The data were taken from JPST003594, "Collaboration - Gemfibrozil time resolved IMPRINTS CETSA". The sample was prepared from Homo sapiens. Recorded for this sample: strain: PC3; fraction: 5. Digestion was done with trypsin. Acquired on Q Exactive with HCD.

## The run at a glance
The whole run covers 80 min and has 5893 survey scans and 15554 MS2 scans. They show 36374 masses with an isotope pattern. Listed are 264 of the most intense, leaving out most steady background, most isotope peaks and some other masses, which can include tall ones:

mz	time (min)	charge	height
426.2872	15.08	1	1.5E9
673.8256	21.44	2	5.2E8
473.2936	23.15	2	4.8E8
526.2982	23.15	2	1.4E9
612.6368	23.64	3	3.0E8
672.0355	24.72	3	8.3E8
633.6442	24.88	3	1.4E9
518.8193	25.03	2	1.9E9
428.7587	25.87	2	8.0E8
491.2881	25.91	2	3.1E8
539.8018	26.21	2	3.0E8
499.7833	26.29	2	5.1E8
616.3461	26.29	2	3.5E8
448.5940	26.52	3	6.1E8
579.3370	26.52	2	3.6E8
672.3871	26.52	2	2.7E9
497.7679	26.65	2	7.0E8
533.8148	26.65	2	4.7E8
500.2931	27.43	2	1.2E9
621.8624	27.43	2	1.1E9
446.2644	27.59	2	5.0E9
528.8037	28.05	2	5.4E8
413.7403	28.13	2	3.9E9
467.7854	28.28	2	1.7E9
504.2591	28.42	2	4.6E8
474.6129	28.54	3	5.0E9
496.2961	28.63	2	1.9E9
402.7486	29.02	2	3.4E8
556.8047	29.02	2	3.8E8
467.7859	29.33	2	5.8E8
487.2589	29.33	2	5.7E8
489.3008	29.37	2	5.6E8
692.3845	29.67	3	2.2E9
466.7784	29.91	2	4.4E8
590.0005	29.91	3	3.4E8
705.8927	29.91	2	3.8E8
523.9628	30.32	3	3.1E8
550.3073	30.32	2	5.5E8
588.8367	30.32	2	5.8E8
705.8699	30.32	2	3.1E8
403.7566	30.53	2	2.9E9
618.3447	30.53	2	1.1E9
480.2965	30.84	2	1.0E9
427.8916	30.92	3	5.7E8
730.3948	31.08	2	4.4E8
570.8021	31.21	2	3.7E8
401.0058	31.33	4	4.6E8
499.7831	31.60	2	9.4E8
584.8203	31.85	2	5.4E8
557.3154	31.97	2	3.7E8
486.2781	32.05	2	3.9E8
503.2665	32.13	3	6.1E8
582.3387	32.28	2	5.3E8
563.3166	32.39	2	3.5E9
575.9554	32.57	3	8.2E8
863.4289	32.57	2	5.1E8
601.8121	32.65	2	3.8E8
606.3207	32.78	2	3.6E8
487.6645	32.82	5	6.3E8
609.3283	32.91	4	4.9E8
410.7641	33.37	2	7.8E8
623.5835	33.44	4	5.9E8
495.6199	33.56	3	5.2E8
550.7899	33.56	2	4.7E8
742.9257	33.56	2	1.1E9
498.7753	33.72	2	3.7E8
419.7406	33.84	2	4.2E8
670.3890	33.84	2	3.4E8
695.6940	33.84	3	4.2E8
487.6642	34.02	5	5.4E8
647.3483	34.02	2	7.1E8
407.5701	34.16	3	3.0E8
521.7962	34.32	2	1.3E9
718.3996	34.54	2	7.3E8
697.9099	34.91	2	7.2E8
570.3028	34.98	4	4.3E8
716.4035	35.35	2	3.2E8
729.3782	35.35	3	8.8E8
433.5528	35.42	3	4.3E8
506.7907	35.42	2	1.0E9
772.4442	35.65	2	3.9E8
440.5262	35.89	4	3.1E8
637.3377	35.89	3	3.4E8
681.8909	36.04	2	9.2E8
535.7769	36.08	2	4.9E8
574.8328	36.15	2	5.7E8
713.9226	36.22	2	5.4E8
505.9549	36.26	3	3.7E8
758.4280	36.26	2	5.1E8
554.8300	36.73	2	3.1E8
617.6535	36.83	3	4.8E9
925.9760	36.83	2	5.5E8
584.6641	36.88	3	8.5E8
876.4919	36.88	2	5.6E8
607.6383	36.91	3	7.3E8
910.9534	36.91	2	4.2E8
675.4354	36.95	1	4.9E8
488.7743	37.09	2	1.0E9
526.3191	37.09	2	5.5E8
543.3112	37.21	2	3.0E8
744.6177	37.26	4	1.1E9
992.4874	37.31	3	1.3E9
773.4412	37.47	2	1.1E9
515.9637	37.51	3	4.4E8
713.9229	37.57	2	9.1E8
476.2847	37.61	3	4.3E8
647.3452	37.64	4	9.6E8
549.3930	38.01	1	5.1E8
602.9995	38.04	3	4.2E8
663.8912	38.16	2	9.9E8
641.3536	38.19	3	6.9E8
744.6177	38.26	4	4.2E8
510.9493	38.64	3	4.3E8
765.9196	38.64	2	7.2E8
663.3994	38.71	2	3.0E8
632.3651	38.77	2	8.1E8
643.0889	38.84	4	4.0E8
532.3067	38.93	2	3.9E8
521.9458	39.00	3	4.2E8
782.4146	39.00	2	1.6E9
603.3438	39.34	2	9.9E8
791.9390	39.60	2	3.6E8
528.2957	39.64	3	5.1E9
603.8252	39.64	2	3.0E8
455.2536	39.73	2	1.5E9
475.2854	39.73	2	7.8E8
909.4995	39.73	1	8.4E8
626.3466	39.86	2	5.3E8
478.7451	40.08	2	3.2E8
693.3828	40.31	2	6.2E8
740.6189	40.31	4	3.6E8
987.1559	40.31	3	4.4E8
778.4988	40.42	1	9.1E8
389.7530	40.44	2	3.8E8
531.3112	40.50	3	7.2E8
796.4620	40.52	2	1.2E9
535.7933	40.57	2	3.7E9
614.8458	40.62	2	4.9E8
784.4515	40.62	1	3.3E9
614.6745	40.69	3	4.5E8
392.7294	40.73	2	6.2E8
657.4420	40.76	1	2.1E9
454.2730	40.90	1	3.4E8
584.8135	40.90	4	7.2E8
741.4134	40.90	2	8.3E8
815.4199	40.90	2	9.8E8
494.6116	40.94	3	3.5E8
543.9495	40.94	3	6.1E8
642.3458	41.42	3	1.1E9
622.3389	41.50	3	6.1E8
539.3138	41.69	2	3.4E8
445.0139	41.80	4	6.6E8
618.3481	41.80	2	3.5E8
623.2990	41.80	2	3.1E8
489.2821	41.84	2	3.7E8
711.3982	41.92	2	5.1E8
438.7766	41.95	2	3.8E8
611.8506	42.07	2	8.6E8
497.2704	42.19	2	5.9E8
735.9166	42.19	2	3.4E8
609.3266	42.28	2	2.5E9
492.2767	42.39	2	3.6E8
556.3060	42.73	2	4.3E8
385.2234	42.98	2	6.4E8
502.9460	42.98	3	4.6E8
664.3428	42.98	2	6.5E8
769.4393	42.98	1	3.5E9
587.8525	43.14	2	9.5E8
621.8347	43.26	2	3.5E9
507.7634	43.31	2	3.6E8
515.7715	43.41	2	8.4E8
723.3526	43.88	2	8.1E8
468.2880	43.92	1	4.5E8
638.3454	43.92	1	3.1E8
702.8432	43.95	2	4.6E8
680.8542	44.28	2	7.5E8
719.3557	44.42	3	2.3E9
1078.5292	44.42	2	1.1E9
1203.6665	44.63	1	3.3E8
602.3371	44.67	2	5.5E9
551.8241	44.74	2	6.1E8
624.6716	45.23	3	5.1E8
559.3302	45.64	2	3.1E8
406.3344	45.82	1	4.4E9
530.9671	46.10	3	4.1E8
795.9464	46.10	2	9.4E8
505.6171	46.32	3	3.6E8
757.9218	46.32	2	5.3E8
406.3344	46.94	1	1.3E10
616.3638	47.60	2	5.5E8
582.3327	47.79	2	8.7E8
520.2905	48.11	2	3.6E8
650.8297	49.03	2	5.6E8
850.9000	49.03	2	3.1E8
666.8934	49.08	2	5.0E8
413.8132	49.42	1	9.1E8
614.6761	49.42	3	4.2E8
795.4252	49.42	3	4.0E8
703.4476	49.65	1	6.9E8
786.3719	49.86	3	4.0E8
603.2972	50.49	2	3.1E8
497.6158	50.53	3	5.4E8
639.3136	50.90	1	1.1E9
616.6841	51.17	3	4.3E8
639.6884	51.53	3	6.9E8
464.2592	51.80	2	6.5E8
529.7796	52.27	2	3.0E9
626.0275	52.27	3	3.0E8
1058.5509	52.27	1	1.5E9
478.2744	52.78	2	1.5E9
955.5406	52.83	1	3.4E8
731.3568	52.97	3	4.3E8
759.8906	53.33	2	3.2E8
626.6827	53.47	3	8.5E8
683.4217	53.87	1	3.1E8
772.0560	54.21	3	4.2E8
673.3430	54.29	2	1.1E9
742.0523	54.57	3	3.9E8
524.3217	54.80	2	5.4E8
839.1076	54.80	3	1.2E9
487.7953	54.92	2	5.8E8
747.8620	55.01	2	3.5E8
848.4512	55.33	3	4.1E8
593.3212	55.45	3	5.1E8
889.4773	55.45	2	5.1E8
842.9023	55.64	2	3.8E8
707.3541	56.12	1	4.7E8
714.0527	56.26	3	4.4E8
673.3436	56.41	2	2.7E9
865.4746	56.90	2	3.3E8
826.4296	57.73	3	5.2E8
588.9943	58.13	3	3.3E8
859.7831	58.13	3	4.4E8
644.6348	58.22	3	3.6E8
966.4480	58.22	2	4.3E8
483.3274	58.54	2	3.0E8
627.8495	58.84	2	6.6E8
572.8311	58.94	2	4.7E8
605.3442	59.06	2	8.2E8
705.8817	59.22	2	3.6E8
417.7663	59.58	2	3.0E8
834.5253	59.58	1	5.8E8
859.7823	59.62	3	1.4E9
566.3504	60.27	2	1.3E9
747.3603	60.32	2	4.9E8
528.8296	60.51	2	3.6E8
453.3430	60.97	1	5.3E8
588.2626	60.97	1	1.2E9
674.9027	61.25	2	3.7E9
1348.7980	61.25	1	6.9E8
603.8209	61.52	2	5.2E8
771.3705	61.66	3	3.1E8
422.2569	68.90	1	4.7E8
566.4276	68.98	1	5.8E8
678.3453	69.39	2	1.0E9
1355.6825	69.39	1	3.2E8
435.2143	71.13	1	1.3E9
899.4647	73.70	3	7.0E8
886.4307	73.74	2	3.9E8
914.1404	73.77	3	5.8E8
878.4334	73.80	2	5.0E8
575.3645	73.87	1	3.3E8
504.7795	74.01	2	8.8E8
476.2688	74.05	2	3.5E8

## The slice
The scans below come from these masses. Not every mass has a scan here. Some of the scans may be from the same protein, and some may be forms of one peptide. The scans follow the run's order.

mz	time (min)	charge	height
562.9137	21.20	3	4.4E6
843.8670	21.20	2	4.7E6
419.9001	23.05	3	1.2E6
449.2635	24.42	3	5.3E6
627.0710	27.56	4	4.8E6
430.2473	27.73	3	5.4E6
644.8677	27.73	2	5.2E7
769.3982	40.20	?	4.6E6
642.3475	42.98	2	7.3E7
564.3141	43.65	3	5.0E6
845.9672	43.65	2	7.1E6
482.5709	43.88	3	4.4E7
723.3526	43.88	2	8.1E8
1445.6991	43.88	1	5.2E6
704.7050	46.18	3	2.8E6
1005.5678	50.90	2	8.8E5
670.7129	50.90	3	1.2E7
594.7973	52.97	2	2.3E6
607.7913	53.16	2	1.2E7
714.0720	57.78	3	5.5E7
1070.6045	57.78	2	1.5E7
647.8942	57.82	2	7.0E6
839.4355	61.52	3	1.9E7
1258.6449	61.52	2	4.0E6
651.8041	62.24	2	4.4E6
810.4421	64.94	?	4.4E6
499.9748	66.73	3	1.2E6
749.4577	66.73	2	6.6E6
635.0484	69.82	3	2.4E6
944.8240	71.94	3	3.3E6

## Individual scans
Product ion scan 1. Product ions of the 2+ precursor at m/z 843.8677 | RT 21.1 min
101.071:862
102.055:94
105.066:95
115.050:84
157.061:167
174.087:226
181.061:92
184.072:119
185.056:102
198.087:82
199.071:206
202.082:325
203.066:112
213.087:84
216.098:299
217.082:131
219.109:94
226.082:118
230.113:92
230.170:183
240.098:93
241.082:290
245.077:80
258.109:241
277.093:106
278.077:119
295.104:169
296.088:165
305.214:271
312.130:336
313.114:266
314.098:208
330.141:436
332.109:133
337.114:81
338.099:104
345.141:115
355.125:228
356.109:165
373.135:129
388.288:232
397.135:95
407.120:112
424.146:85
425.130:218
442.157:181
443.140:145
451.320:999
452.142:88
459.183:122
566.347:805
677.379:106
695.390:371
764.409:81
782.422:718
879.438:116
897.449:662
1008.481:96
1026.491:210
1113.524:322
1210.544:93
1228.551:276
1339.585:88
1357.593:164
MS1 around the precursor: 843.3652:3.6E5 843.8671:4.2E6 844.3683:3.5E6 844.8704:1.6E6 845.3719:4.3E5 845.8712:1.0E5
Interpreted peaks: 451.320 (y(1)+); 566.347 (y(2)+); 695.390 (y(3)+); 782.422 (y(4)+); 897.449 (y(5)+); 1026.491 (y(6)+); 1113.524 (y(7)+); 1228.551 (y(8)+); 1357.593 (y(9)+); 202.082 (b(2)+); 330.141 (b(3)+); 459.183 (b(4)+); 677.379 (y(3)-H2O+); 764.409 (y(4)-H2O+); 879.438 (y(5)-H2O+); 1008.481 (y(6)-H2O+); 1210.544 (y(8)-H2O+); 1339.585 (y(9)-H2O+); 184.072 (b(2)-H2O+); 185.056 (b(2)-NH3+); 312.130 (b(3)-H2O+); 313.114 (b(3)-NH3+); 442.157 (b(4)-NH3+); 174.087 (a(2)+); 198.087 (SQ-H2O internal); 199.071 (SE-H2O internal); 203.066 (DS internal); 216.098 (SQ internal); 217.082 (SE internal); 230.113 (QE-CO internal); 240.098 (QE-H2O internal); 245.077 (ED internal); 258.109 (QE internal); 314.098 (EDS-H2O internal); 332.109 (EDS internal); 345.141 (SQE internal); 355.125 (QED-H2O internal); 373.135 (QED internal); 101.071 (immonium Q); 102.055 (immonium E); 305.214 (tag ion)
Interpretation: NSQEDSEDSEDK(tmtpro)
Estimated confidence: 99%
Protein: Nuclear ubiquitous casein and cyclin-dependent kinase substrate 1 (NUCKS1, Q9H1E3)

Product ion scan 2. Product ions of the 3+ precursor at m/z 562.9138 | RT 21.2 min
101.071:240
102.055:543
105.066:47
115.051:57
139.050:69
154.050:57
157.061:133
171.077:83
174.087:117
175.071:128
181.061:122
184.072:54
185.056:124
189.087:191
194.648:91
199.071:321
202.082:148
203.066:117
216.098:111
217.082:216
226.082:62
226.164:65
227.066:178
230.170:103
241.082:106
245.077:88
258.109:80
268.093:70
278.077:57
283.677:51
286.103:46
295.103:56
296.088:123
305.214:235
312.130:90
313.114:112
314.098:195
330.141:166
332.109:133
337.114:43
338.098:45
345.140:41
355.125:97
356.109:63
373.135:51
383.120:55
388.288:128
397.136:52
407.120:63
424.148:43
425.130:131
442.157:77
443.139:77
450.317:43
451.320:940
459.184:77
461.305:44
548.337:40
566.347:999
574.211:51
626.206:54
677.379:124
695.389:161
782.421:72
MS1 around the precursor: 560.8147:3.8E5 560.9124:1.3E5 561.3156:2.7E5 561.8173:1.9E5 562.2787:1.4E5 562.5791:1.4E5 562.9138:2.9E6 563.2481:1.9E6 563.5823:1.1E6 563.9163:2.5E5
Same neutral mass as scan 1, in a different charge state and at about the same time. Recurring here: that scan's b(2)+, b(3)+, b(4)+, y(1)+, y(2)+, y(3)+ and y(4)+.
Interpreted peaks: 451.320 (y(1)+); 226.164 (y(1)++); 566.347 (y(2)+); 283.677 (y(2)++); 695.389 (y(3)+); 782.421 (y(4)+); 202.082 (b(2)+); 330.141 (b(3)+); 459.184 (b(4)+); 574.211 (b(5)+); 548.337 (y(2)-H2O+); 677.379 (y(3)-H2O+); 184.072 (b(2)-H2O+); 185.056 (b(2)-NH3+); 312.130 (b(3)-H2O+); 313.114 (b(3)-NH3+); 442.157 (b(4)-NH3+); 174.087 (a(2)+); 175.071 (DS-CO internal); 189.087 (SE-CO internal); 199.071 (SE-H2O internal); 203.066 (DS internal); 216.098 (SQ internal); 217.082 (SE internal); 227.066 (ED-H2O internal); 245.077 (ED internal); 258.109 (QE internal); 314.098 (EDS-H2O internal); 332.109 (EDS internal); 345.140 (SQE internal); 355.125 (QED-H2O internal); 373.135 (QED internal); 101.071 (immonium Q); 102.055 (immonium E); 305.214 (tag ion)
Interpretation: NSQEDSEDSEDK(tmtpro)
Estimated confidence: 99%
Protein: Nuclear ubiquitous casein and cyclin-dependent kinase substrate 1 (NUCKS1, Q9H1E3)

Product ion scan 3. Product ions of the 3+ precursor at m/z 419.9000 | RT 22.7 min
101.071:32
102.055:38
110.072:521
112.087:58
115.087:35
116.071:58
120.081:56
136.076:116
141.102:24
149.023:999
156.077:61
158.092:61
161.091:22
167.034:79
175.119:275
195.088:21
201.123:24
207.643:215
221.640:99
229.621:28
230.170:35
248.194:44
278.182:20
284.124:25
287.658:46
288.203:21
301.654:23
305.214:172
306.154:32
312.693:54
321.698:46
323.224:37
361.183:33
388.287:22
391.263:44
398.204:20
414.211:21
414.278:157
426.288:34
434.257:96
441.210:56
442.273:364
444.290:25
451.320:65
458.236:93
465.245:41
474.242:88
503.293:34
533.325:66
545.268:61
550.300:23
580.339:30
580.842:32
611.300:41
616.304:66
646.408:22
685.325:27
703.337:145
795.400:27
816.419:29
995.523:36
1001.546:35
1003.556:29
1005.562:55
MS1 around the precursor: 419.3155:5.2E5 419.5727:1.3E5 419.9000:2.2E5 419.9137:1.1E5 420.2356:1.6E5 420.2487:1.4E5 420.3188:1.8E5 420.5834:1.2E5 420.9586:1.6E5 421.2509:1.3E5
Interpreted peaks: 175.119 (y(1)+); 361.183 (y(3)+); 458.236 (y(4)+); 229.621 (y(4)++); 545.268 (y(5)+); 616.304 (y(6)+); 703.337 (y(7)+); 816.419 (y(8)+); 442.273 (b(1)+); 221.640 (b(1)++); 278.182 (b(2)++); 321.698 (b(3)++); 158.092 (y(1)-NH3+); 441.210 (y(4)-NH3+); 685.325 (y(7)-H2O+); 312.693 (b(3)-H2O++); 414.278 (a(1)+); 201.123 (IS internal); 284.124 (PAD internal); 110.072 (immonium H); 112.087 (immonium R-NH3); 305.214 (tag ion)
Interpretation: (tmtpro)-HISASPADR
Estimated confidence: 99%
Protein: EARP and GARP complex-interacting protein 1 (EIPR1, Q53HC9)

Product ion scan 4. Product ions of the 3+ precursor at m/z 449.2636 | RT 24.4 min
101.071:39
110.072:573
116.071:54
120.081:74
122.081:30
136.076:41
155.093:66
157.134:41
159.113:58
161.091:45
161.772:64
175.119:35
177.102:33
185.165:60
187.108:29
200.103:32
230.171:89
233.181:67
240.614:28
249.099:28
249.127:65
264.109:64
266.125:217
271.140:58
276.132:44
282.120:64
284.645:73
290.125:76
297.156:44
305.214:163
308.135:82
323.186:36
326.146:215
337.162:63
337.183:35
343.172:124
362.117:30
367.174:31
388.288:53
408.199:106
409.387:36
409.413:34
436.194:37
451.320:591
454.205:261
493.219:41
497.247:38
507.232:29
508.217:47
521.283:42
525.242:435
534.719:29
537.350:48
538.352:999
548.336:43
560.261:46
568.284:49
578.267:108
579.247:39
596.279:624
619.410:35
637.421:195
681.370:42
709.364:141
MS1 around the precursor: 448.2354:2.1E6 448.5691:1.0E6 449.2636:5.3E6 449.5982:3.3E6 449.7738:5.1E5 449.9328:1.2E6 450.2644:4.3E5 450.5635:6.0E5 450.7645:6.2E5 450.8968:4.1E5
Interpreted peaks: 451.320 (y(1)+); 538.352 (y(2)+); 637.421 (y(3)+); 326.146 (b(3)+); 454.205 (b(4)+); 525.242 (b(5)+); 596.279 (b(6)+); 709.364 (b(7)+); 619.410 (y(3)-H2O+); 308.135 (b(3)-H2O+); 436.194 (b(4)-H2O+); 507.232 (b(5)-H2O+); 508.217 (b(5)-NH3+); 578.267 (b(6)-H2O+); 579.247 (b(6)-NH3+); 161.091 (a(2)+); 497.247 (a(5)+); 568.284 (a(6)+); 681.370 (a(7)+); 159.113 (VS-CO internal); 187.108 (VS internal); 200.103 (QA internal); 266.125 (HQ internal); 271.140 (QAA internal); 337.162 (HQA internal); 367.174 (THQ internal); 408.199 (HQAA internal); 101.071 (immonium Q); 110.072 (immonium H); 305.214 (tag ion)
Interpretation: STHQAAIVSK(tmtpro)
Estimated confidence: 99%
Protein: Caldesmon (CALD1, Q05682)

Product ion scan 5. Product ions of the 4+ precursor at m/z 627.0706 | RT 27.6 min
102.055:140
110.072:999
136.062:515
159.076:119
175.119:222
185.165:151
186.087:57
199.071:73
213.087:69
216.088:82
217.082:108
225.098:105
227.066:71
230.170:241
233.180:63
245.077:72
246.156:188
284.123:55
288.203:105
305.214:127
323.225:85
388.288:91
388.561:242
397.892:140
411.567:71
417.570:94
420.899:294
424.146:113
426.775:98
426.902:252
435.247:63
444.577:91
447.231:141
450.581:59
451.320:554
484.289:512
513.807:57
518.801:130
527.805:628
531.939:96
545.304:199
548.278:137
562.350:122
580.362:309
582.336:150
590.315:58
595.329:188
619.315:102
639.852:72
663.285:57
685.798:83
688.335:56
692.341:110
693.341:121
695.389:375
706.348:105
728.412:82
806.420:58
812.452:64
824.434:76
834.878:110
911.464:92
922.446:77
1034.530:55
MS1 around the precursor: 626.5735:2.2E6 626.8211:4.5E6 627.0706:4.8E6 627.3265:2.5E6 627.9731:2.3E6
Interpreted peaks: 451.320 (y(1)+); 580.362 (y(2)+); 695.389 (y(3)+); 824.434 (y(4)+); 911.464 (y(5)+); 426.775 (b(2)++); 484.289 (b(3)++); 527.805 (b(4)++); 397.892 (b(5)+++); 639.852 (b(6)++); 426.902 (b(6)+++); 450.581 (b(7)+++); 531.939 (b(9)+++); 562.350 (y(2)-H2O+); 806.420 (y(4)-H2O+); 447.231 (y(5)-H2O++); 518.801 (b(4)-H2O++); 159.076 (SA internal); 199.071 (SE-H2O internal); 217.082 (SE internal); 225.098 (SH internal); 227.066 (ED-H2O internal); 245.077 (ED internal); 102.055 (immonium E); 110.072 (immonium H); 305.214 (tag ion)
Interpretation: (tmtpro)-K(tmtpro)DDSHSAEDSEDEK(tmtpro) selected as M+1
Estimated confidence: 99%
Protein: Nuclear ubiquitous casein and cyclin-dependent kinase substrate 1 (NUCKS1, Q9H1E3)

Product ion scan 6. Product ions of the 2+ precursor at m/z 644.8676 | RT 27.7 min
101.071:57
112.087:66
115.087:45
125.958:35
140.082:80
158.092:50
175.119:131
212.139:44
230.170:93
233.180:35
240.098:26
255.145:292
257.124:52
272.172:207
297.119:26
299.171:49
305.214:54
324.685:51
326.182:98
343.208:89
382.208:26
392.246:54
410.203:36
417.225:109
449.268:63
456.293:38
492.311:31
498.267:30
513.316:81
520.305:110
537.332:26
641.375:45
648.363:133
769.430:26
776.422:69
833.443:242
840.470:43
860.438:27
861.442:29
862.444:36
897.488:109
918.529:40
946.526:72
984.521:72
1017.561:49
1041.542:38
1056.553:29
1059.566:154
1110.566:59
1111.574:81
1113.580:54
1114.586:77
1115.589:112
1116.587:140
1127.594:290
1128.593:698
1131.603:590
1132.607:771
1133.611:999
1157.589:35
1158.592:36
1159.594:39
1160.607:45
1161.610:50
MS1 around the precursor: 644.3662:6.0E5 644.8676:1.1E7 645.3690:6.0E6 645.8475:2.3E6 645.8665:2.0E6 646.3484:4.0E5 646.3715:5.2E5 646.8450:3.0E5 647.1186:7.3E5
Interpreted peaks: 175.119 (y(1)+); 272.172 (y(2)+); 343.208 (y(3)+); 456.293 (y(4)+); 513.316 (y(5)+); 641.375 (y(6)+); 769.430 (y(7)+); 840.470 (y(8)+); 897.488 (y(9)+); 392.246 (b(1)+); 449.268 (b(2)+); 520.305 (b(3)+); 648.363 (b(4)+); 776.422 (b(5)+); 833.443 (b(6)+); 946.526 (b(7)+); 1017.561 (b(8)+); 158.092 (y(1)-NH3+); 255.145 (y(2)-NH3+); 326.182 (y(3)-NH3+); 492.311 (a(3)+); 918.529 (a(7)+); 257.124 (GAQ internal); 299.171 (QGL internal); 101.071 (immonium Q); 112.087 (immonium R-NH3); 305.214 (tag ion)
Interpretation: (tmtpro)-SGAQQGLAPR
Estimated confidence: 99%
Protein: Coiled-coil domain-containing protein 9B (CCDC9B, Q6ZUT6)

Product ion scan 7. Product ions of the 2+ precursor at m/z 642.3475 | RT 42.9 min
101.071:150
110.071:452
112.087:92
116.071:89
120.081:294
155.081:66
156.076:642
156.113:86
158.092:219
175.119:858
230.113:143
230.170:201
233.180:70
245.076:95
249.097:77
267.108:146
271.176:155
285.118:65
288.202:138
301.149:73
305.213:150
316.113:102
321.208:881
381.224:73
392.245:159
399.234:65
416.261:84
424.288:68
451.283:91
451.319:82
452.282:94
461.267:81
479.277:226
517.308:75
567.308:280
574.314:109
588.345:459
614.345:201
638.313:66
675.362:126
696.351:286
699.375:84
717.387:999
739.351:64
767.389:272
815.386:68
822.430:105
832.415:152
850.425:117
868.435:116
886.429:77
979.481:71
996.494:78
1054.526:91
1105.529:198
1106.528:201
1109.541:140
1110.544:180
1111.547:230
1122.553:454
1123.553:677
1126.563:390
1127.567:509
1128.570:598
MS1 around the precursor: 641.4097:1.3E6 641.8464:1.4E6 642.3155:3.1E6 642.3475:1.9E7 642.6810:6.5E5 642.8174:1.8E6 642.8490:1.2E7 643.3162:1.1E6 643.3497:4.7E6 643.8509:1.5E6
Interpreted peaks: 175.119 (y(1)+); 288.202 (y(2)+); 416.261 (y(3)+); 517.308 (y(4)+); 588.345 (y(5)+); 717.387 (y(6)+); 832.415 (y(7)+); 452.282 (b(1)+); 567.308 (b(2)+); 696.351 (b(3)+); 767.389 (b(4)+); 868.435 (b(5)+); 996.494 (b(6)+); 158.092 (y(1)-NH3+); 271.176 (y(2)-NH3+); 399.234 (y(3)-NH3+); 699.375 (y(6)-H2O+); 815.386 (y(7)-NH3+); 850.425 (b(5)-H2O+); 424.288 (a(1)+); 301.149 (ATQ internal); 316.113 (DEA internal); 101.071 (immonium Q); 112.087 (immonium R-NH3); 120.081 (immonium F); 305.213 (tag ion)
Interpretation: (tmtpro)-FDEATQLR
Estimated confidence: 99%
Protein: ATP-dependent 6-phosphofructokinase, liver type (PFKL, P17858)

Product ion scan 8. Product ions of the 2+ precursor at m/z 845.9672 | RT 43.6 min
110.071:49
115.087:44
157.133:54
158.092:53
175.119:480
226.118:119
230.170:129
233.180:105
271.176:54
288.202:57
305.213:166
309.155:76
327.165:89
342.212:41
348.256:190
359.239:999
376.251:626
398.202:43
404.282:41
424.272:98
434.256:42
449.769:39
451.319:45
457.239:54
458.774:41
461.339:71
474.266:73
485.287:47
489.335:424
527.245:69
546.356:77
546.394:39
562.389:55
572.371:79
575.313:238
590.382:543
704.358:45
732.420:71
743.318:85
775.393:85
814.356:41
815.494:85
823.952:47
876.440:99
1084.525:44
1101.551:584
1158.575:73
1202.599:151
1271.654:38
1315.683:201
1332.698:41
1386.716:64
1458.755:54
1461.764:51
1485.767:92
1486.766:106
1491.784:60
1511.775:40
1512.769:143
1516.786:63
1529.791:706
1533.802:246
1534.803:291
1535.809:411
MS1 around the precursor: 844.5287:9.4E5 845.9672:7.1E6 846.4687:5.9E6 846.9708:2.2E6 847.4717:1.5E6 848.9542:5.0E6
Interpreted peaks: 175.119 (y(1)+); 288.202 (y(2)+); 359.239 (y(3)+); 474.266 (y(4)+); 575.313 (y(5)+); 704.358 (y(6)+); 775.393 (y(7)+); 876.440 (y(8)+); 1101.551 (y(10)+); 1202.599 (y(11)+); 1315.683 (y(12)+); 376.251 (b(1)+); 489.335 (b(2)+); 590.382 (b(3)+); 815.494 (b(5)+); 1332.698 (b(10)+); 158.092 (y(1)-NH3+); 271.176 (y(2)-NH3+); 342.212 (y(3)-NH3+); 457.239 (y(4)-NH3+); 1084.525 (y(10)-NH3+); 572.371 (b(3)-H2O+); 1386.716 (b(11)-NH3+); 348.256 (a(1)+); 461.339 (a(2)+); 562.389 (a(3)+); 226.118 (PQ internal); 309.155 (TPQ-H2O internal); 327.165 (TPQ internal); 398.202 (PQTA internal); 527.245 (PQTAE internal); 305.213 (tag ion)
Interpretation: (tmtpro)-ALTPQTAETDAIR
Estimated confidence: 99%
Protein: EARP and GARP complex-interacting protein 1 (EIPR1, Q53HC9)

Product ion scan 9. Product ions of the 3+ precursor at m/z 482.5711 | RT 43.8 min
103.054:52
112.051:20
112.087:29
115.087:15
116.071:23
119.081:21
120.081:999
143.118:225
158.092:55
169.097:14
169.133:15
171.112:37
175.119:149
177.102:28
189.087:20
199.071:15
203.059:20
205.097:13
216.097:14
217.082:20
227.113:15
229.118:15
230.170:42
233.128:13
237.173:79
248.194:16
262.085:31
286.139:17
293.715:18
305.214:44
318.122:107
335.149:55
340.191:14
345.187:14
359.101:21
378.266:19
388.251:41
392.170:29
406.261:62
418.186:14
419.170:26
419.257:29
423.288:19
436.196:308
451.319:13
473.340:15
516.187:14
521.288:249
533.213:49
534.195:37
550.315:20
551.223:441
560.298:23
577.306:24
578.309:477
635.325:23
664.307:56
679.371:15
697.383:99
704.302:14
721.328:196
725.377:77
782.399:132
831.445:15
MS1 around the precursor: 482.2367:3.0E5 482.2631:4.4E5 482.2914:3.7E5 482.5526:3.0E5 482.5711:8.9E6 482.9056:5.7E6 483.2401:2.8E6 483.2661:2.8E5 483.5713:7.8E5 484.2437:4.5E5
Interpreted peaks: 175.119 (y(1)+); 335.149 (y(2)+); 436.196 (y(3)+); 551.223 (y(4)+); 664.307 (y(5)+); 721.328 (y(6)+); 406.261 (b(1)+); 521.288 (b(2)+); 578.309 (b(3)+); 725.377 (b(4)+); 782.399 (b(5)+); 158.092 (y(1)-NH3+); 318.122 (y(2)-NH3+); 418.186 (y(3)-H2O+); 419.170 (y(3)-NH3+); 533.213 (y(4)-H2O+); 534.195 (y(4)-NH3+); 704.302 (y(6)-NH3+); 560.298 (b(3)-H2O+); 378.266 (a(1)+); 550.315 (a(3)+); 697.383 (a(4)+); 143.118 (GI-CO internal); 171.112 (GI internal); 177.102 (GF-CO internal); 189.087 (DT-CO internal); 199.071 (DT-H2O internal); 205.097 (GF internal); 217.082 (DT internal); 229.118 (ID internal); 262.085 (TC(cam) internal); 286.139 (GID internal); 112.087 (immonium R-NH3); 120.081 (immonium F); 305.214 (tag ion)
Interpretation: (tmtpro)-TDGFGIDTC(cam)R
Estimated confidence: 99%
Protein: Calpain small subunit 1 (CAPNS1, P04632)

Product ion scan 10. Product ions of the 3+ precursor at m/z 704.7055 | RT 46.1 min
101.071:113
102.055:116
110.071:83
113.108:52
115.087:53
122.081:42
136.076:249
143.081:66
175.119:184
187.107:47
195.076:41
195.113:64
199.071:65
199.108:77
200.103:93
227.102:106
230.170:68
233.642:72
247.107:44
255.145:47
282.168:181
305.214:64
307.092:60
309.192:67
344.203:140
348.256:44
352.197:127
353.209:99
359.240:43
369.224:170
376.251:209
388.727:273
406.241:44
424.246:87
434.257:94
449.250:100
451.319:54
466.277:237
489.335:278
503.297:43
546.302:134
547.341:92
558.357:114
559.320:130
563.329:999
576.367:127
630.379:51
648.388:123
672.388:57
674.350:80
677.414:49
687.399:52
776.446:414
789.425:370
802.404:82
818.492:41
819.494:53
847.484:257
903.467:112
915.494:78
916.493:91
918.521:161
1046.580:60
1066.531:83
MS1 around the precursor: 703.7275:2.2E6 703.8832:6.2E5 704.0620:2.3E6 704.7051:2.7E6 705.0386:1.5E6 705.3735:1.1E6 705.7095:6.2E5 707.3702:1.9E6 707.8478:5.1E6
Interpreted peaks: 175.119 (y(1)+); 369.224 (y(3)+); 466.277 (y(4)+); 233.642 (y(4)++); 563.329 (y(5)+); 282.168 (y(5)++); 789.425 (y(7)+); 903.467 (y(8)+); 1066.531 (y(9)+); 376.251 (b(1)+); 489.335 (b(2)+); 576.367 (b(3)+); 776.446 (b(5)+); 847.484 (b(6)+); 918.521 (b(7)+); 1046.580 (b(8)+); 255.145 (y(2)-NH3+); 352.197 (y(3)-NH3+); 449.250 (y(4)-NH3+); 546.302 (y(5)-NH3+); 558.357 (b(3)-H2O+); 687.399 (b(4)-H2O+); 348.256 (a(1)+); 819.494 (a(6)+); 115.087 (AA-CO internal); 143.081 (AA internal); 195.113 (PP internal); 199.108 (PE-CO internal); 200.103 (AQ internal); 227.102 (PE internal); 101.071 (immonium Q); 102.055 (immonium E); 136.076 (immonium Y); 305.214 (tag ion)
Interpretation: (tmtpro)-AISEAAAQYNPEPPPPR
Estimated confidence: 99%
Protein: Calpain small subunit 1 (CAPNS1, P04632)

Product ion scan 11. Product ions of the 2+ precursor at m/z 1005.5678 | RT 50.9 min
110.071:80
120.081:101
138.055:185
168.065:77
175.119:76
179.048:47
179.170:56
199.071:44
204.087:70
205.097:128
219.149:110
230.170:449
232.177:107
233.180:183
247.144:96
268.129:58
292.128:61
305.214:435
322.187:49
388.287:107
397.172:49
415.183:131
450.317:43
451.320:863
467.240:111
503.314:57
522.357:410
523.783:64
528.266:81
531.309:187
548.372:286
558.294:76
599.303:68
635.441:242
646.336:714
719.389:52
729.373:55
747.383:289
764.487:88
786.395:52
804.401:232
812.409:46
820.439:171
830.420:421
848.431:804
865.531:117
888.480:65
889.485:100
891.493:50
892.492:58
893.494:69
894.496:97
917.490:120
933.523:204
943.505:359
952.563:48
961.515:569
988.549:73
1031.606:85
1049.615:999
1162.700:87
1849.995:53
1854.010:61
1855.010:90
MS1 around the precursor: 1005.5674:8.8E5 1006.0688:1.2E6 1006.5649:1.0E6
Interpreted peaks: 451.320 (y(1)+); 522.357 (y(2)+); 635.441 (y(3)+); 764.487 (y(4)+); 865.531 (y(5)+); 952.563 (y(6)+); 1049.615 (y(7)+); 1162.700 (y(8)+); 531.309 (b(2)+); 646.336 (b(3)+); 747.383 (b(4)+); 848.431 (b(5)+); 961.515 (b(6)+); 1031.606 (y(7)-H2O+); 729.373 (b(4)-H2O+); 830.420 (b(5)-H2O+); 943.505 (b(6)-H2O+); 503.314 (a(2)+); 719.389 (a(4)+); 820.439 (a(5)+); 933.523 (a(6)+); 415.183 (PSTE internal); 528.266 (PSTEL internal); 599.303 (PSTELA internal); 305.214 (tag ion)
Interpretation: (tmtpro)-PEDTTIPSTELAK(tmtpro)
Estimated confidence: 99%
Protein: 26S proteasome non-ATPase regulatory subunit 8 (PSMD8, P48556)

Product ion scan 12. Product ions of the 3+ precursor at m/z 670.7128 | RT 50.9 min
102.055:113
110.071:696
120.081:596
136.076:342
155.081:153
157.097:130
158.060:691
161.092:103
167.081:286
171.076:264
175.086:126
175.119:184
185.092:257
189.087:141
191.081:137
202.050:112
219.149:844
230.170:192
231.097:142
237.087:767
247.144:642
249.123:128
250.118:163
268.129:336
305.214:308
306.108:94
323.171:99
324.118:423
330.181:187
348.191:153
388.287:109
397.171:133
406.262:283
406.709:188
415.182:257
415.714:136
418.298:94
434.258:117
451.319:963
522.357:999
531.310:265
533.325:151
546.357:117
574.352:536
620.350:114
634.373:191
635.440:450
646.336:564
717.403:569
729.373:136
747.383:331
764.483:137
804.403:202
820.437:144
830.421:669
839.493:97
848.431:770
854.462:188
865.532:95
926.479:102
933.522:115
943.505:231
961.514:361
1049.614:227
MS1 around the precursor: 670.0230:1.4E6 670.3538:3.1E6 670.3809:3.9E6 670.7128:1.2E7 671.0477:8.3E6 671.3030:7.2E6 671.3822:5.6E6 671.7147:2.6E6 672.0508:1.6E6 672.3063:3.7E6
The same neutral mass as scan 11, in a different charge state and at about the same time. Recurring here: scan 11's b(5)+, b(6)+, y(1)+, y(2)+, y(3)+, y(4)+, y(5)+ and y(7)+.
Interpreted peaks: 451.319 (y(1)+); 522.357 (y(2)+); 635.440 (y(3)+); 764.483 (y(4)+); 865.532 (y(5)+); 1049.614 (y(7)+); 531.310 (b(2)+); 646.336 (b(3)+); 747.383 (b(4)+); 848.431 (b(5)+); 961.514 (b(6)+); 729.373 (b(4)-H2O+); 830.421 (b(5)-H2O+); 943.505 (b(6)-H2O+); 820.437 (a(5)+); 933.522 (a(6)+); 415.182 (PSTE internal); 102.055 (immonium E); 305.214 (tag ion)
Interpretation: (tmtpro)-PEDTTIPSTELAK(tmtpro)
Estimated confidence: 99%
Protein: 26S proteasome non-ATPase regulatory subunit 8 (PSMD8, P48556)

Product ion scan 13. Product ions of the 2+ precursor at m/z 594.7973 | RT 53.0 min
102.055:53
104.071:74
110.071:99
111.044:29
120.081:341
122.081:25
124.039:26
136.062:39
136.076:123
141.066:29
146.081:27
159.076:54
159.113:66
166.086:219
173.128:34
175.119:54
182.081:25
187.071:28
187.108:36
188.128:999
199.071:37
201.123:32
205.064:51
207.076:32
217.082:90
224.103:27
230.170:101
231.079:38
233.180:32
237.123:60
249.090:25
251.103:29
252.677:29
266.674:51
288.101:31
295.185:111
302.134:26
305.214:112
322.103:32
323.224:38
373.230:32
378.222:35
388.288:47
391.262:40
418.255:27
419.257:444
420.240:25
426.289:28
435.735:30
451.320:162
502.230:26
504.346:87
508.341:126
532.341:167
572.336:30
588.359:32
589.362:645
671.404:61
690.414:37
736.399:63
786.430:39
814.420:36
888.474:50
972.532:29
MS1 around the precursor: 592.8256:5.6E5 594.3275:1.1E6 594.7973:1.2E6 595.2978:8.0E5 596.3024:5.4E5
Interpreted peaks: 166.086 (y(1)+); 237.123 (y(2)+); 419.257 (b(1)+); 532.341 (b(2)+); 589.362 (b(3)+); 736.399 (b(4)+); 572.336 (b(3)-NH3+); 888.474 (b(6)-CH4SO+); 391.262 (a(1)+); 504.346 (a(2)+); 120.081 (immonium F); 305.214 (tag ion)
Interpretation: (tmtpro)-NLGM(ox)TDAF
Estimated confidence: 99%
Protein: Serpin B6 (SERPINB6, P35237)

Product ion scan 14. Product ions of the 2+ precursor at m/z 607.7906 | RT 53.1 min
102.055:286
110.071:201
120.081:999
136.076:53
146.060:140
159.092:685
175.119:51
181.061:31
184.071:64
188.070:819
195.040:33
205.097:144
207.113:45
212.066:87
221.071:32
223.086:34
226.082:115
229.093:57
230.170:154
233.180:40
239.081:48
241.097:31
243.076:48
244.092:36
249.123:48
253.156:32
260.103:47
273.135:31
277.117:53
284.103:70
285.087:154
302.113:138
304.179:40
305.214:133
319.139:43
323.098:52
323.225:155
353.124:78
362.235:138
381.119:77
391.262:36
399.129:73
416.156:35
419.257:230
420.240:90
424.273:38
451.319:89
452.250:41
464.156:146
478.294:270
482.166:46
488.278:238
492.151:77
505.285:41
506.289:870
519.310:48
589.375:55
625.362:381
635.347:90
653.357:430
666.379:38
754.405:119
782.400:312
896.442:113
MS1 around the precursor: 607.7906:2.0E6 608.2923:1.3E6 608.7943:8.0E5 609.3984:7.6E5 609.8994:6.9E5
Interpreted peaks: 205.097 (y(1)+); 319.139 (y(2)+); 362.235 (b(1)+); 419.257 (b(2)+); 506.289 (b(3)+); 653.357 (b(4)+); 782.400 (b(5)+); 896.442 (b(6)+); 302.113 (y(2)-NH3+); 416.156 (y(3)-NH3+); 488.278 (b(3)-H2O+); 635.347 (b(4)-H2O+); 391.262 (a(2)+); 478.294 (a(3)+); 625.362 (a(4)+); 754.405 (a(5)+); 226.082 (EN-H2O internal); 229.093 (NN internal); 244.092 (EN internal); 249.123 (FE-CO internal); 277.117 (FE internal); 102.055 (immonium E); 120.081 (immonium F); 159.092 (immonium W); 305.214 (tag ion)
Interpretation: (tmtpro)-GGSFENNW
Estimated confidence: 99%
Protein: ATP-dependent 6-phosphofructokinase, liver type (PFKL, P17858)

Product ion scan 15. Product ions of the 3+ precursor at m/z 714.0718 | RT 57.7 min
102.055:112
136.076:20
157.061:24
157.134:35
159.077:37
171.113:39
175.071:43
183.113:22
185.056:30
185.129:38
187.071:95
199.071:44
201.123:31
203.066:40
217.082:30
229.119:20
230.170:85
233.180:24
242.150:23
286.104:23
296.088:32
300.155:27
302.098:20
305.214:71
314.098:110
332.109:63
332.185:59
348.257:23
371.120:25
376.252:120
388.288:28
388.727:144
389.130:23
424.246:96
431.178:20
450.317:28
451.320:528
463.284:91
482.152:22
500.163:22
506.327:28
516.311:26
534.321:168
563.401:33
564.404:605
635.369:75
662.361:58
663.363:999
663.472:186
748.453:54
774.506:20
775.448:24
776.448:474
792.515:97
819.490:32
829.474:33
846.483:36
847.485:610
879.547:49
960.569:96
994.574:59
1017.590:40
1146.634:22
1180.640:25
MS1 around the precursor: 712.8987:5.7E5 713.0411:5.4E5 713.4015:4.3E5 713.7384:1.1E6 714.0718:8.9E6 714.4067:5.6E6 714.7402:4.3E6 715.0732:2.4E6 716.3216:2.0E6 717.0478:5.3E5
Interpreted peaks: 451.320 (y(1)+); 564.404 (y(2)+); 663.472 (y(3)+); 792.515 (y(4)+); 879.547 (y(5)+); 994.574 (y(6)+); 1180.640 (y(8)+); 376.252 (b(1)+); 463.284 (b(2)+); 534.321 (b(3)+); 663.363 (b(4)+); 776.448 (b(5)+); 847.485 (b(6)+); 960.569 (b(7)+); 1017.590 (b(8)+); 1146.634 (b(9)+); 774.506 (y(4)-H2O+); 516.311 (b(3)-H2O+); 829.474 (b(6)-H2O+); 348.257 (a(1)+); 506.327 (a(3)+); 635.369 (a(4)+); 748.453 (a(5)+); 819.490 (a(6)+); 157.134 (LA-CO internal); 159.077 (SA internal); 171.113 (LG internal); 175.071 (N(deam)S-CO internal); 185.056 (N(deam)S-H2O internal); 185.129 (LA internal); 187.071 (GE internal); 199.071 (SE-H2O internal); 201.123 (EV-CO internal); 203.066 (N(deam)S internal); 217.082 (SE internal); 229.119 (EV internal); 242.150 (ALG internal); 300.155 (LGE internal); 302.098 (GEN(deam) internal); 314.098 (EN(deam)S-H2O internal); 332.109 (EN(deam)S internal); 389.130 (GEN(deam)S internal); 431.178 (N(deam)SEV internal); 102.055 (immonium E); 305.214 (tag ion)
Interpretation: (tmtpro)-ASAELALGEN(deam)SEVLK(tmtpro)
Estimated confidence: 99%
Protein: Aspartate aminotransferase, mitochondrial (GOT2, P00505)

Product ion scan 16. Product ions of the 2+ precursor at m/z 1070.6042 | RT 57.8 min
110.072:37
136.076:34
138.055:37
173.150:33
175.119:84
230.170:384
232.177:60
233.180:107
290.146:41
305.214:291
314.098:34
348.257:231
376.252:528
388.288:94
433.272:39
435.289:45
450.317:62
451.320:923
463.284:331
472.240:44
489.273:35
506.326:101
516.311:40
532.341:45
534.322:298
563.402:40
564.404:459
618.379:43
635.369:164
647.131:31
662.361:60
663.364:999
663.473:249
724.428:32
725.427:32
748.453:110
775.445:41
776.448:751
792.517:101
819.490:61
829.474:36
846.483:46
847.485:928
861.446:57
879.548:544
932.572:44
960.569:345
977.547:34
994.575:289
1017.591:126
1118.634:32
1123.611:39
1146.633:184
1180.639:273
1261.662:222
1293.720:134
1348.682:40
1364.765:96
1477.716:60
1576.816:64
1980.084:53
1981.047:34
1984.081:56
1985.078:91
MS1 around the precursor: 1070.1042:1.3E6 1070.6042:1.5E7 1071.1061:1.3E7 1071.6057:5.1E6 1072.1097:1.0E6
The same neutral mass as scan 15, in a different charge state and at about the same time. The peaks in common include that scan's b(9)+, y(1)+, y(2)+, y(3)+, y(4)+, y(5)+, y(6)+ and y(8)+.
Interpreted peaks: 451.320 (y(1)+); 564.404 (y(2)+); 663.473 (y(3)+); 792.517 (y(4)+); 879.548 (y(5)+); 994.575 (y(6)+); 1123.611 (y(7)+); 1180.639 (y(8)+); 1293.720 (y(9)+); 1364.765 (y(10)+); 376.252 (b(1)+); 463.284 (b(2)+); 534.322 (b(3)+); 663.364 (b(4)+); 776.448 (b(5)+); 847.485 (b(6)+); 960.569 (b(7)+); 1017.591 (b(8)+); 1146.633 (b(9)+); 1261.662 (b(10)+); 1348.682 (b(11)+); 1576.816 (b(13)+); 977.547 (y(6)-NH3+); 516.311 (b(3)-H2O+); 829.474 (b(6)-H2O+); 348.257 (a(1)+); 435.289 (a(2)+); 506.326 (a(3)+); 635.369 (a(4)+); 748.453 (a(5)+); 819.490 (a(6)+); 932.572 (a(7)+); 1118.634 (a(9)+); 305.214 (tag ion)
Interpretation: (tmtpro)-ASAELALGEN(deam)SEVLK(tmtpro)
Estimated confidence: 99%
Protein: Aspartate aminotransferase, mitochondrial (GOT2, P00505)

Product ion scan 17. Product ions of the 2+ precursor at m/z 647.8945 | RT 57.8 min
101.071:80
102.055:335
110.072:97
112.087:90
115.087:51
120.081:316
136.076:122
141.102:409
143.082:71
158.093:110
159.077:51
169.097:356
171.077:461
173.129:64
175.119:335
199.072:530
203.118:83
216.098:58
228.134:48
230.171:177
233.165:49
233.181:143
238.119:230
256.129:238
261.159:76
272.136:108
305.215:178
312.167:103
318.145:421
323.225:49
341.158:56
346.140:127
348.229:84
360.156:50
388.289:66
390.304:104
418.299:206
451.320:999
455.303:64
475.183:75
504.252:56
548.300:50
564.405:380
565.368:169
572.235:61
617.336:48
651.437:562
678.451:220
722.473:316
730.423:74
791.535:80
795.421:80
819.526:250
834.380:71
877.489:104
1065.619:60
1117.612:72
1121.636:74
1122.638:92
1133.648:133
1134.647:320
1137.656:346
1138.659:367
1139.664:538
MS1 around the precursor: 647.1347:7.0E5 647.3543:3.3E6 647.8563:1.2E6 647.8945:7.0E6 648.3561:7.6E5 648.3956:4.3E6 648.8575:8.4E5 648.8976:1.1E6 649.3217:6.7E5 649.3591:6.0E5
Interpreted peaks: 175.119 (y(1)+); 504.252 (y(4)+); 617.336 (y(5)+); 730.423 (y(6)+); 877.489 (y(7)+); 418.299 (b(1)+); 565.368 (b(2)+); 678.451 (b(3)+); 791.535 (b(4)+); 158.093 (y(1)-NH3+); 272.136 (y(2)-NH3+); 390.304 (a(1)+); 101.071 (immonium Q); 112.087 (immonium R-NH3); 120.081 (immonium F); 305.215 (tag ion)
Interpretation: (tmtpro)-LFLLSQNR
Estimated confidence: 99%
Protein: 26S proteasome non-ATPase regulatory subunit 8 (PSMD8, P48556)

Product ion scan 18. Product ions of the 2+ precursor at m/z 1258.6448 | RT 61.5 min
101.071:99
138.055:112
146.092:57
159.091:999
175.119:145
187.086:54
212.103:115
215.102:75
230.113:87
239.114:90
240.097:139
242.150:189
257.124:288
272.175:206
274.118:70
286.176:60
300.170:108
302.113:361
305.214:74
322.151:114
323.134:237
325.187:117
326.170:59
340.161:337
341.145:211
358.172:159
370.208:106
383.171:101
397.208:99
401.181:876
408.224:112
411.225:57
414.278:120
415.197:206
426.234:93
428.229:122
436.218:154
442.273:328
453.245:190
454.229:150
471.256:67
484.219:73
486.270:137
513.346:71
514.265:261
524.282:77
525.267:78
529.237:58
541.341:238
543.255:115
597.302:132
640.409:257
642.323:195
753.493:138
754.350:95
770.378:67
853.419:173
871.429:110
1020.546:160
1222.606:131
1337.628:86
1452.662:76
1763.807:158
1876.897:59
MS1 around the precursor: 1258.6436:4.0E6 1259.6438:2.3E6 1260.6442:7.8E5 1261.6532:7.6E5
Interpreted peaks: 175.119 (y(1)+); 1020.546 (y(9)+); 1222.606 (y(11)+); 1337.628 (y(12)+); 1452.662 (y(13)+); 1763.807 (y(16)+); 1876.897 (y(17)+); 442.273 (b(1)+); 541.341 (b(2)+); 640.409 (b(3)+); 753.493 (b(4)+); 414.278 (a(1)+); 513.346 (a(2)+); 305.214 (tag ion)
Interpretation: (tmtpro)-HVVLPVDDDSDLNVVASFDR
Estimated confidence: 90%
Protein: Retinoblastoma-binding protein 5 (RBBP5, Q15291)

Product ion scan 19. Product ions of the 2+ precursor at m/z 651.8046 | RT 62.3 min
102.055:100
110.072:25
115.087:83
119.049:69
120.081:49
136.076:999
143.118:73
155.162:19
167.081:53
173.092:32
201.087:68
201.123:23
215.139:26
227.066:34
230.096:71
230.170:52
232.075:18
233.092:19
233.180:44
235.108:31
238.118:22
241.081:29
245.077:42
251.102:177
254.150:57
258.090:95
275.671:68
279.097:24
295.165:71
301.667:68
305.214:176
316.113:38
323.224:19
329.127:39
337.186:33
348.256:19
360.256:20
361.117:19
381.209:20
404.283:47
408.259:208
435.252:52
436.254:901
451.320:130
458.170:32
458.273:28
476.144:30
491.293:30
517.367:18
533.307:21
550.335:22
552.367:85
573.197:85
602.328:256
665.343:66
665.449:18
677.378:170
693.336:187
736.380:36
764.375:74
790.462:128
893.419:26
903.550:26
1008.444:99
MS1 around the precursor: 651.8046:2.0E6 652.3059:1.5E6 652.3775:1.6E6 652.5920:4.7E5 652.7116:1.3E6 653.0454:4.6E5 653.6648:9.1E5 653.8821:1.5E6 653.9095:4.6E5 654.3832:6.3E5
Interpreted peaks: 295.165 (y(2)+); 436.254 (b(1)+); 533.307 (b(2)+); 693.336 (b(3)+); 764.375 (b(4)+); 893.419 (b(5)+); 1008.444 (b(6)+); 408.259 (a(1)+); 665.343 (a(3)+); 736.380 (a(4)+); 173.092 (AE-CO internal); 201.087 (AE internal); 227.066 (ED-H2O internal); 230.096 (PC(cam)-CO internal); 232.075 (C(cam)A internal); 245.077 (ED internal); 251.102 (DY-CO internal); 258.090 (PC(cam) internal); 279.097 (DY internal); 316.113 (AED internal); 329.127 (PC(cam)A internal); 361.117 (C(cam)AE internal); 458.170 (PC(cam)AE internal); 476.144 (C(cam)AED internal); 573.197 (PC(cam)AED internal); 102.055 (immonium E); 136.076 (immonium Y); 305.214 (tag ion)
Interpretation: (tmtpro)-MPC(cam)AEDYL
Estimated confidence: 95%
Protein: Albumin (ALB, P02768)

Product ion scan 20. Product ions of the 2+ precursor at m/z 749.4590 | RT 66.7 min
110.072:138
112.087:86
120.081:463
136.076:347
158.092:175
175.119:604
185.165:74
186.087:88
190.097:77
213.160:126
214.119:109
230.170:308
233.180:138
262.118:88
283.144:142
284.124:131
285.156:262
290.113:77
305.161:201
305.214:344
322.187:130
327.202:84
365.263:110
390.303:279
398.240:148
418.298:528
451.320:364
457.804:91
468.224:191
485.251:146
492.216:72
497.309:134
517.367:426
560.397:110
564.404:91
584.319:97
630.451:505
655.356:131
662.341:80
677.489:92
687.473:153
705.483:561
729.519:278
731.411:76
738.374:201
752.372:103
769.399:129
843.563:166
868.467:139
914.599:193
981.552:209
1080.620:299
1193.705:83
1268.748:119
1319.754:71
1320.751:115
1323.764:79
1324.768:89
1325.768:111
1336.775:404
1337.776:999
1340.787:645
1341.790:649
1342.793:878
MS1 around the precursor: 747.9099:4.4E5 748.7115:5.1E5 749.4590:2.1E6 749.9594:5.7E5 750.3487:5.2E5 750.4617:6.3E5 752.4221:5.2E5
Interpreted peaks: 175.119 (y(1)+); 322.187 (y(2)+); 485.251 (y(3)+); 584.319 (y(4)+); 655.356 (y(5)+); 769.399 (y(6)+); 868.467 (y(7)+); 981.552 (y(8)+); 1080.620 (y(9)+); 418.298 (b(1)+); 517.367 (b(2)+); 630.451 (b(3)+); 729.519 (b(4)+); 843.563 (b(5)+); 914.599 (b(6)+); 158.092 (y(1)-NH3+); 305.161 (y(2)-NH3+); 468.224 (y(3)-NH3+); 752.372 (y(6)-NH3+); 390.303 (a(1)+); 285.156 (VNA internal); 327.202 (LVN internal); 398.240 (LVNA internal); 112.087 (immonium R-NH3); 120.081 (immonium F); 136.076 (immonium Y); 305.214 (tag ion)
Interpretation: (tmtpro)-LVLVNAVYFR
Estimated confidence: 99%
Protein: Serpin B6 (SERPINB6, P35237)

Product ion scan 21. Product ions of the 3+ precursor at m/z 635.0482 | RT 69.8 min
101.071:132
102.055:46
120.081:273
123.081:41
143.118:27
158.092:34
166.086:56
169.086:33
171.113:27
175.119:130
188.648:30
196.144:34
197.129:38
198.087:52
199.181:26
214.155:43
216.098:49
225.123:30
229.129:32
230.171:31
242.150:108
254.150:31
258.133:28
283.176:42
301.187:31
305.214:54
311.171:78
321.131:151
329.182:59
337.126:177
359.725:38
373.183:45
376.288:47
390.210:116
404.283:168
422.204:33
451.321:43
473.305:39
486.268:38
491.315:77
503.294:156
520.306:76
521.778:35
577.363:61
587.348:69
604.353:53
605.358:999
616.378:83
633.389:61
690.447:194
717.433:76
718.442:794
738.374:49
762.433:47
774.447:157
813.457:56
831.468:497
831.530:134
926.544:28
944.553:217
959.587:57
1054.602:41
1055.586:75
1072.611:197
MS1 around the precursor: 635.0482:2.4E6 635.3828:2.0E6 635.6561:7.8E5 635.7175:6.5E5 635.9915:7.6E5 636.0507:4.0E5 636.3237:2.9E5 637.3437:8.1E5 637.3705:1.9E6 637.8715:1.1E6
Interpreted peaks: 175.119 (y(1)+); 390.210 (y(4)+); 503.294 (y(5)+); 616.378 (y(6)+); 774.447 (y(8)+); 831.468 (y(9)+); 944.553 (y(10)+); 1072.611 (y(11)+); 404.283 (b(1)+); 491.315 (b(2)+); 605.358 (b(3)+); 718.442 (b(4)+); 831.530 (b(5)+); 959.587 (b(6)+); 158.092 (y(1)-NH3+); 229.129 (y(2)-NH3+); 373.183 (y(4)-NH3+); 486.268 (y(5)-NH3+); 813.457 (y(9)-H2O+); 926.544 (y(10)-H2O+); 1054.602 (y(11)-H2O+); 1055.586 (y(11)-NH3+); 473.305 (b(2)-H2O+); 587.348 (b(3)-H2O+); 376.288 (a(1)+); 577.363 (a(3)+); 690.447 (a(4)+); 143.118 (LG-CO internal); 171.113 (LG internal); 198.087 (GGT-H2O internal); 214.155 (IQ-CO internal); 216.098 (GGT internal); 242.150 (IQ internal); 329.182 (LGGT internal); 101.071 (immonium Q); 305.214 (tag ion)
Interpretation: (tmtpro)-VSNIIQLGGTIIGSAR
Estimated confidence: 99%
Protein: ATP-dependent 6-phosphofructokinase, liver type (PFKL, P17858)

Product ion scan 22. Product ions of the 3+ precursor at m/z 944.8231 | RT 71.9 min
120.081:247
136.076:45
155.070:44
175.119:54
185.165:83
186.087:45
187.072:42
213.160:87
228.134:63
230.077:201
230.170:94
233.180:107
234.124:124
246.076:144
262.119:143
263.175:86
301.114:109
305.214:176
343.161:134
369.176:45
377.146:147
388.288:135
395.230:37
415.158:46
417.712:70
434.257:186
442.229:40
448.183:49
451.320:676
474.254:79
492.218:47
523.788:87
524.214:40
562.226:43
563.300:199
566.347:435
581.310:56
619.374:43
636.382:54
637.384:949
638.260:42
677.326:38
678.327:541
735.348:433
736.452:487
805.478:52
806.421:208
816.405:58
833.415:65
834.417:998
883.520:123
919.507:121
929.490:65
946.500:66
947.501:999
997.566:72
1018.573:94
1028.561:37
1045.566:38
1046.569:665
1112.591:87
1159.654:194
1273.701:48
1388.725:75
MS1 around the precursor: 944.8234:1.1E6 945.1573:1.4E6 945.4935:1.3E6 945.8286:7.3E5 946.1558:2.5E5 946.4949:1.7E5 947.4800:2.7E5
Interpreted peaks: 451.320 (y(1)+); 566.347 (y(2)+); 637.384 (y(3)+); 736.452 (y(4)+); 883.520 (y(5)+); 997.566 (y(6)+); 1112.591 (y(7)+); 434.257 (b(1)+); 563.300 (b(2)+); 678.327 (b(3)+); 735.348 (b(4)+); 834.417 (b(5)+); 947.501 (b(6)+); 1046.569 (b(7)+); 1159.654 (b(8)+); 1273.701 (b(9)+); 1388.725 (b(10)+); 619.374 (y(3)-H2O+); 816.405 (b(5)-H2O+); 929.490 (b(6)-H2O+); 1028.561 (b(7)-H2O+); 806.421 (a(5)+); 919.507 (a(6)+); 1018.573 (a(7)+); 185.165 (VL-CO internal); 186.087 (AN internal); 187.072 (DA internal); 213.160 (VL internal); 228.134 (LN internal); 230.077 (ND internal); 234.124 (NF-CO internal); 262.119 (NF internal); 301.114 (NDA internal); 343.161 (LND internal); 377.146 (NFD internal); 415.158 (NDAN internal); 442.229 (VLND internal); 448.183 (DANF internal); 524.214 (FDNF internal); 120.081 (immonium F); 305.214 (tag ion)
Interpretation: (tmtpro)-EEN(deam)GVLVLNDANFDNFVADK(tmtpro)
Estimated confidence: 99%
Protein: Protein disulfide-isomerase A4 (PDIA4, P13667)

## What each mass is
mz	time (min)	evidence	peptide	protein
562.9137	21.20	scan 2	NSQEDSEDSEDK(tmtpro)	NUCKS1
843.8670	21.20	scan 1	NSQEDSEDSEDK(tmtpro)	NUCKS1
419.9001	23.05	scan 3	(tmtpro)-HISASPADR	EIPR1
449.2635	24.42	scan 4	STHQAAIVSK(tmtpro)	CALD1
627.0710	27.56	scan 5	(tmtpro)-K(tmtpro)DDSHSAEDSEDEK(tmtpro) selected as M+1	NUCKS1
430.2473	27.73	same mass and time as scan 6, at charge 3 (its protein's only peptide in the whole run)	(tmtpro)-SGAQQGLAPR	CCDC9B (rests on one peptide)
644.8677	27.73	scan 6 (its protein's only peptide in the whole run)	(tmtpro)-SGAQQGLAPR	CCDC9B (rests on one peptide)
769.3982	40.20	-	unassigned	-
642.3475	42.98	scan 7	(tmtpro)-FDEATQLR	PFKL
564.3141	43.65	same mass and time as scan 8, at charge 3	(tmtpro)-ALTPQTAETDAIR	EIPR1
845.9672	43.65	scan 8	(tmtpro)-ALTPQTAETDAIR	EIPR1
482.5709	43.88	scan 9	(tmtpro)-TDGFGIDTC(cam)R	CAPNS1
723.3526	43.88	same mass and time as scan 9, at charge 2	(tmtpro)-TDGFGIDTC(cam)R	CAPNS1
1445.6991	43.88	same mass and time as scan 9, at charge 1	(tmtpro)-TDGFGIDTC(cam)R	CAPNS1
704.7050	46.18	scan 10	(tmtpro)-AISEAAAQYNPEPPPPR	CAPNS1
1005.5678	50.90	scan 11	(tmtpro)-PEDTTIPSTELAK(tmtpro)	PSMD8
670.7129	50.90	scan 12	(tmtpro)-PEDTTIPSTELAK(tmtpro)	PSMD8
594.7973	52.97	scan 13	(tmtpro)-NLGM(ox)TDAF	SERPINB6
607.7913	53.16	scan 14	(tmtpro)-GGSFENNW	PFKL
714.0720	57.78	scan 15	(tmtpro)-ASAELALGEN(deam)SEVLK(tmtpro)	GOT2
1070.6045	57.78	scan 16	(tmtpro)-ASAELALGEN(deam)SEVLK(tmtpro)	GOT2
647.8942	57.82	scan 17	(tmtpro)-LFLLSQNR	PSMD8
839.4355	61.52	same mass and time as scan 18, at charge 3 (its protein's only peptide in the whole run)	(tmtpro)-HVVLPVDDDSDLNVVASFDR	RBBP5 (rests on one peptide)
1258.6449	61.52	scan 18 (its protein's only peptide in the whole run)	(tmtpro)-HVVLPVDDDSDLNVVASFDR	RBBP5 (rests on one peptide)
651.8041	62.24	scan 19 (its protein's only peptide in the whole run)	(tmtpro)-MPC(cam)AEDYL	ALB (rests on one peptide)
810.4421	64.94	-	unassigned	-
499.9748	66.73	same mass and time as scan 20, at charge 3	(tmtpro)-LVLVNAVYFR	SERPINB6
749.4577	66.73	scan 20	(tmtpro)-LVLVNAVYFR	SERPINB6
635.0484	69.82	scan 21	(tmtpro)-VSNIIQLGGTIIGSAR	PFKL
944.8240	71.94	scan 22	(tmtpro)-EEN(deam)GVLVLNDANFDNFVADK(tmtpro)	PDIA4

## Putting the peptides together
- Scans 1, 2 and 5: 2 peptides of Nuclear ubiquitous casein and cyclin-dependent kinase substrate 1 (NUCKS1, Q9H1E3). These scans cover residues 53-64 and 70-83 of its 243 residues.
- Scans 3 and 8: 2 peptides of EARP and GARP complex-interacting protein 1 (EIPR1, Q53HC9). These scans cover residues 17-29 and 69-77 of its 387 residues.
- Scans 7, 14 and 21: 3 peptides of ATP-dependent 6-phosphofructokinase, liver type (PFKL, P17858). These scans cover residues 73-88 and 367-382 of its 780 residues.
- Scans 9 and 10: 2 peptides of Calpain small subunit 1 (CAPNS1, P04632). These scans cover residues 68-84 and 136-145 of its 268 residues.
- Scans 11, 12 and 17: 2 peptides of 26S proteasome non-ATPase regulatory subunit 8 (PSMD8, P48556). These scans cover residues 197-204 and 325-337 of its 350 residues.
- Scans 13 and 20: 2 peptides of Serpin B6 (SERPINB6, P35237). These scans cover residues 161-170 and 288-295 of its 376 residues.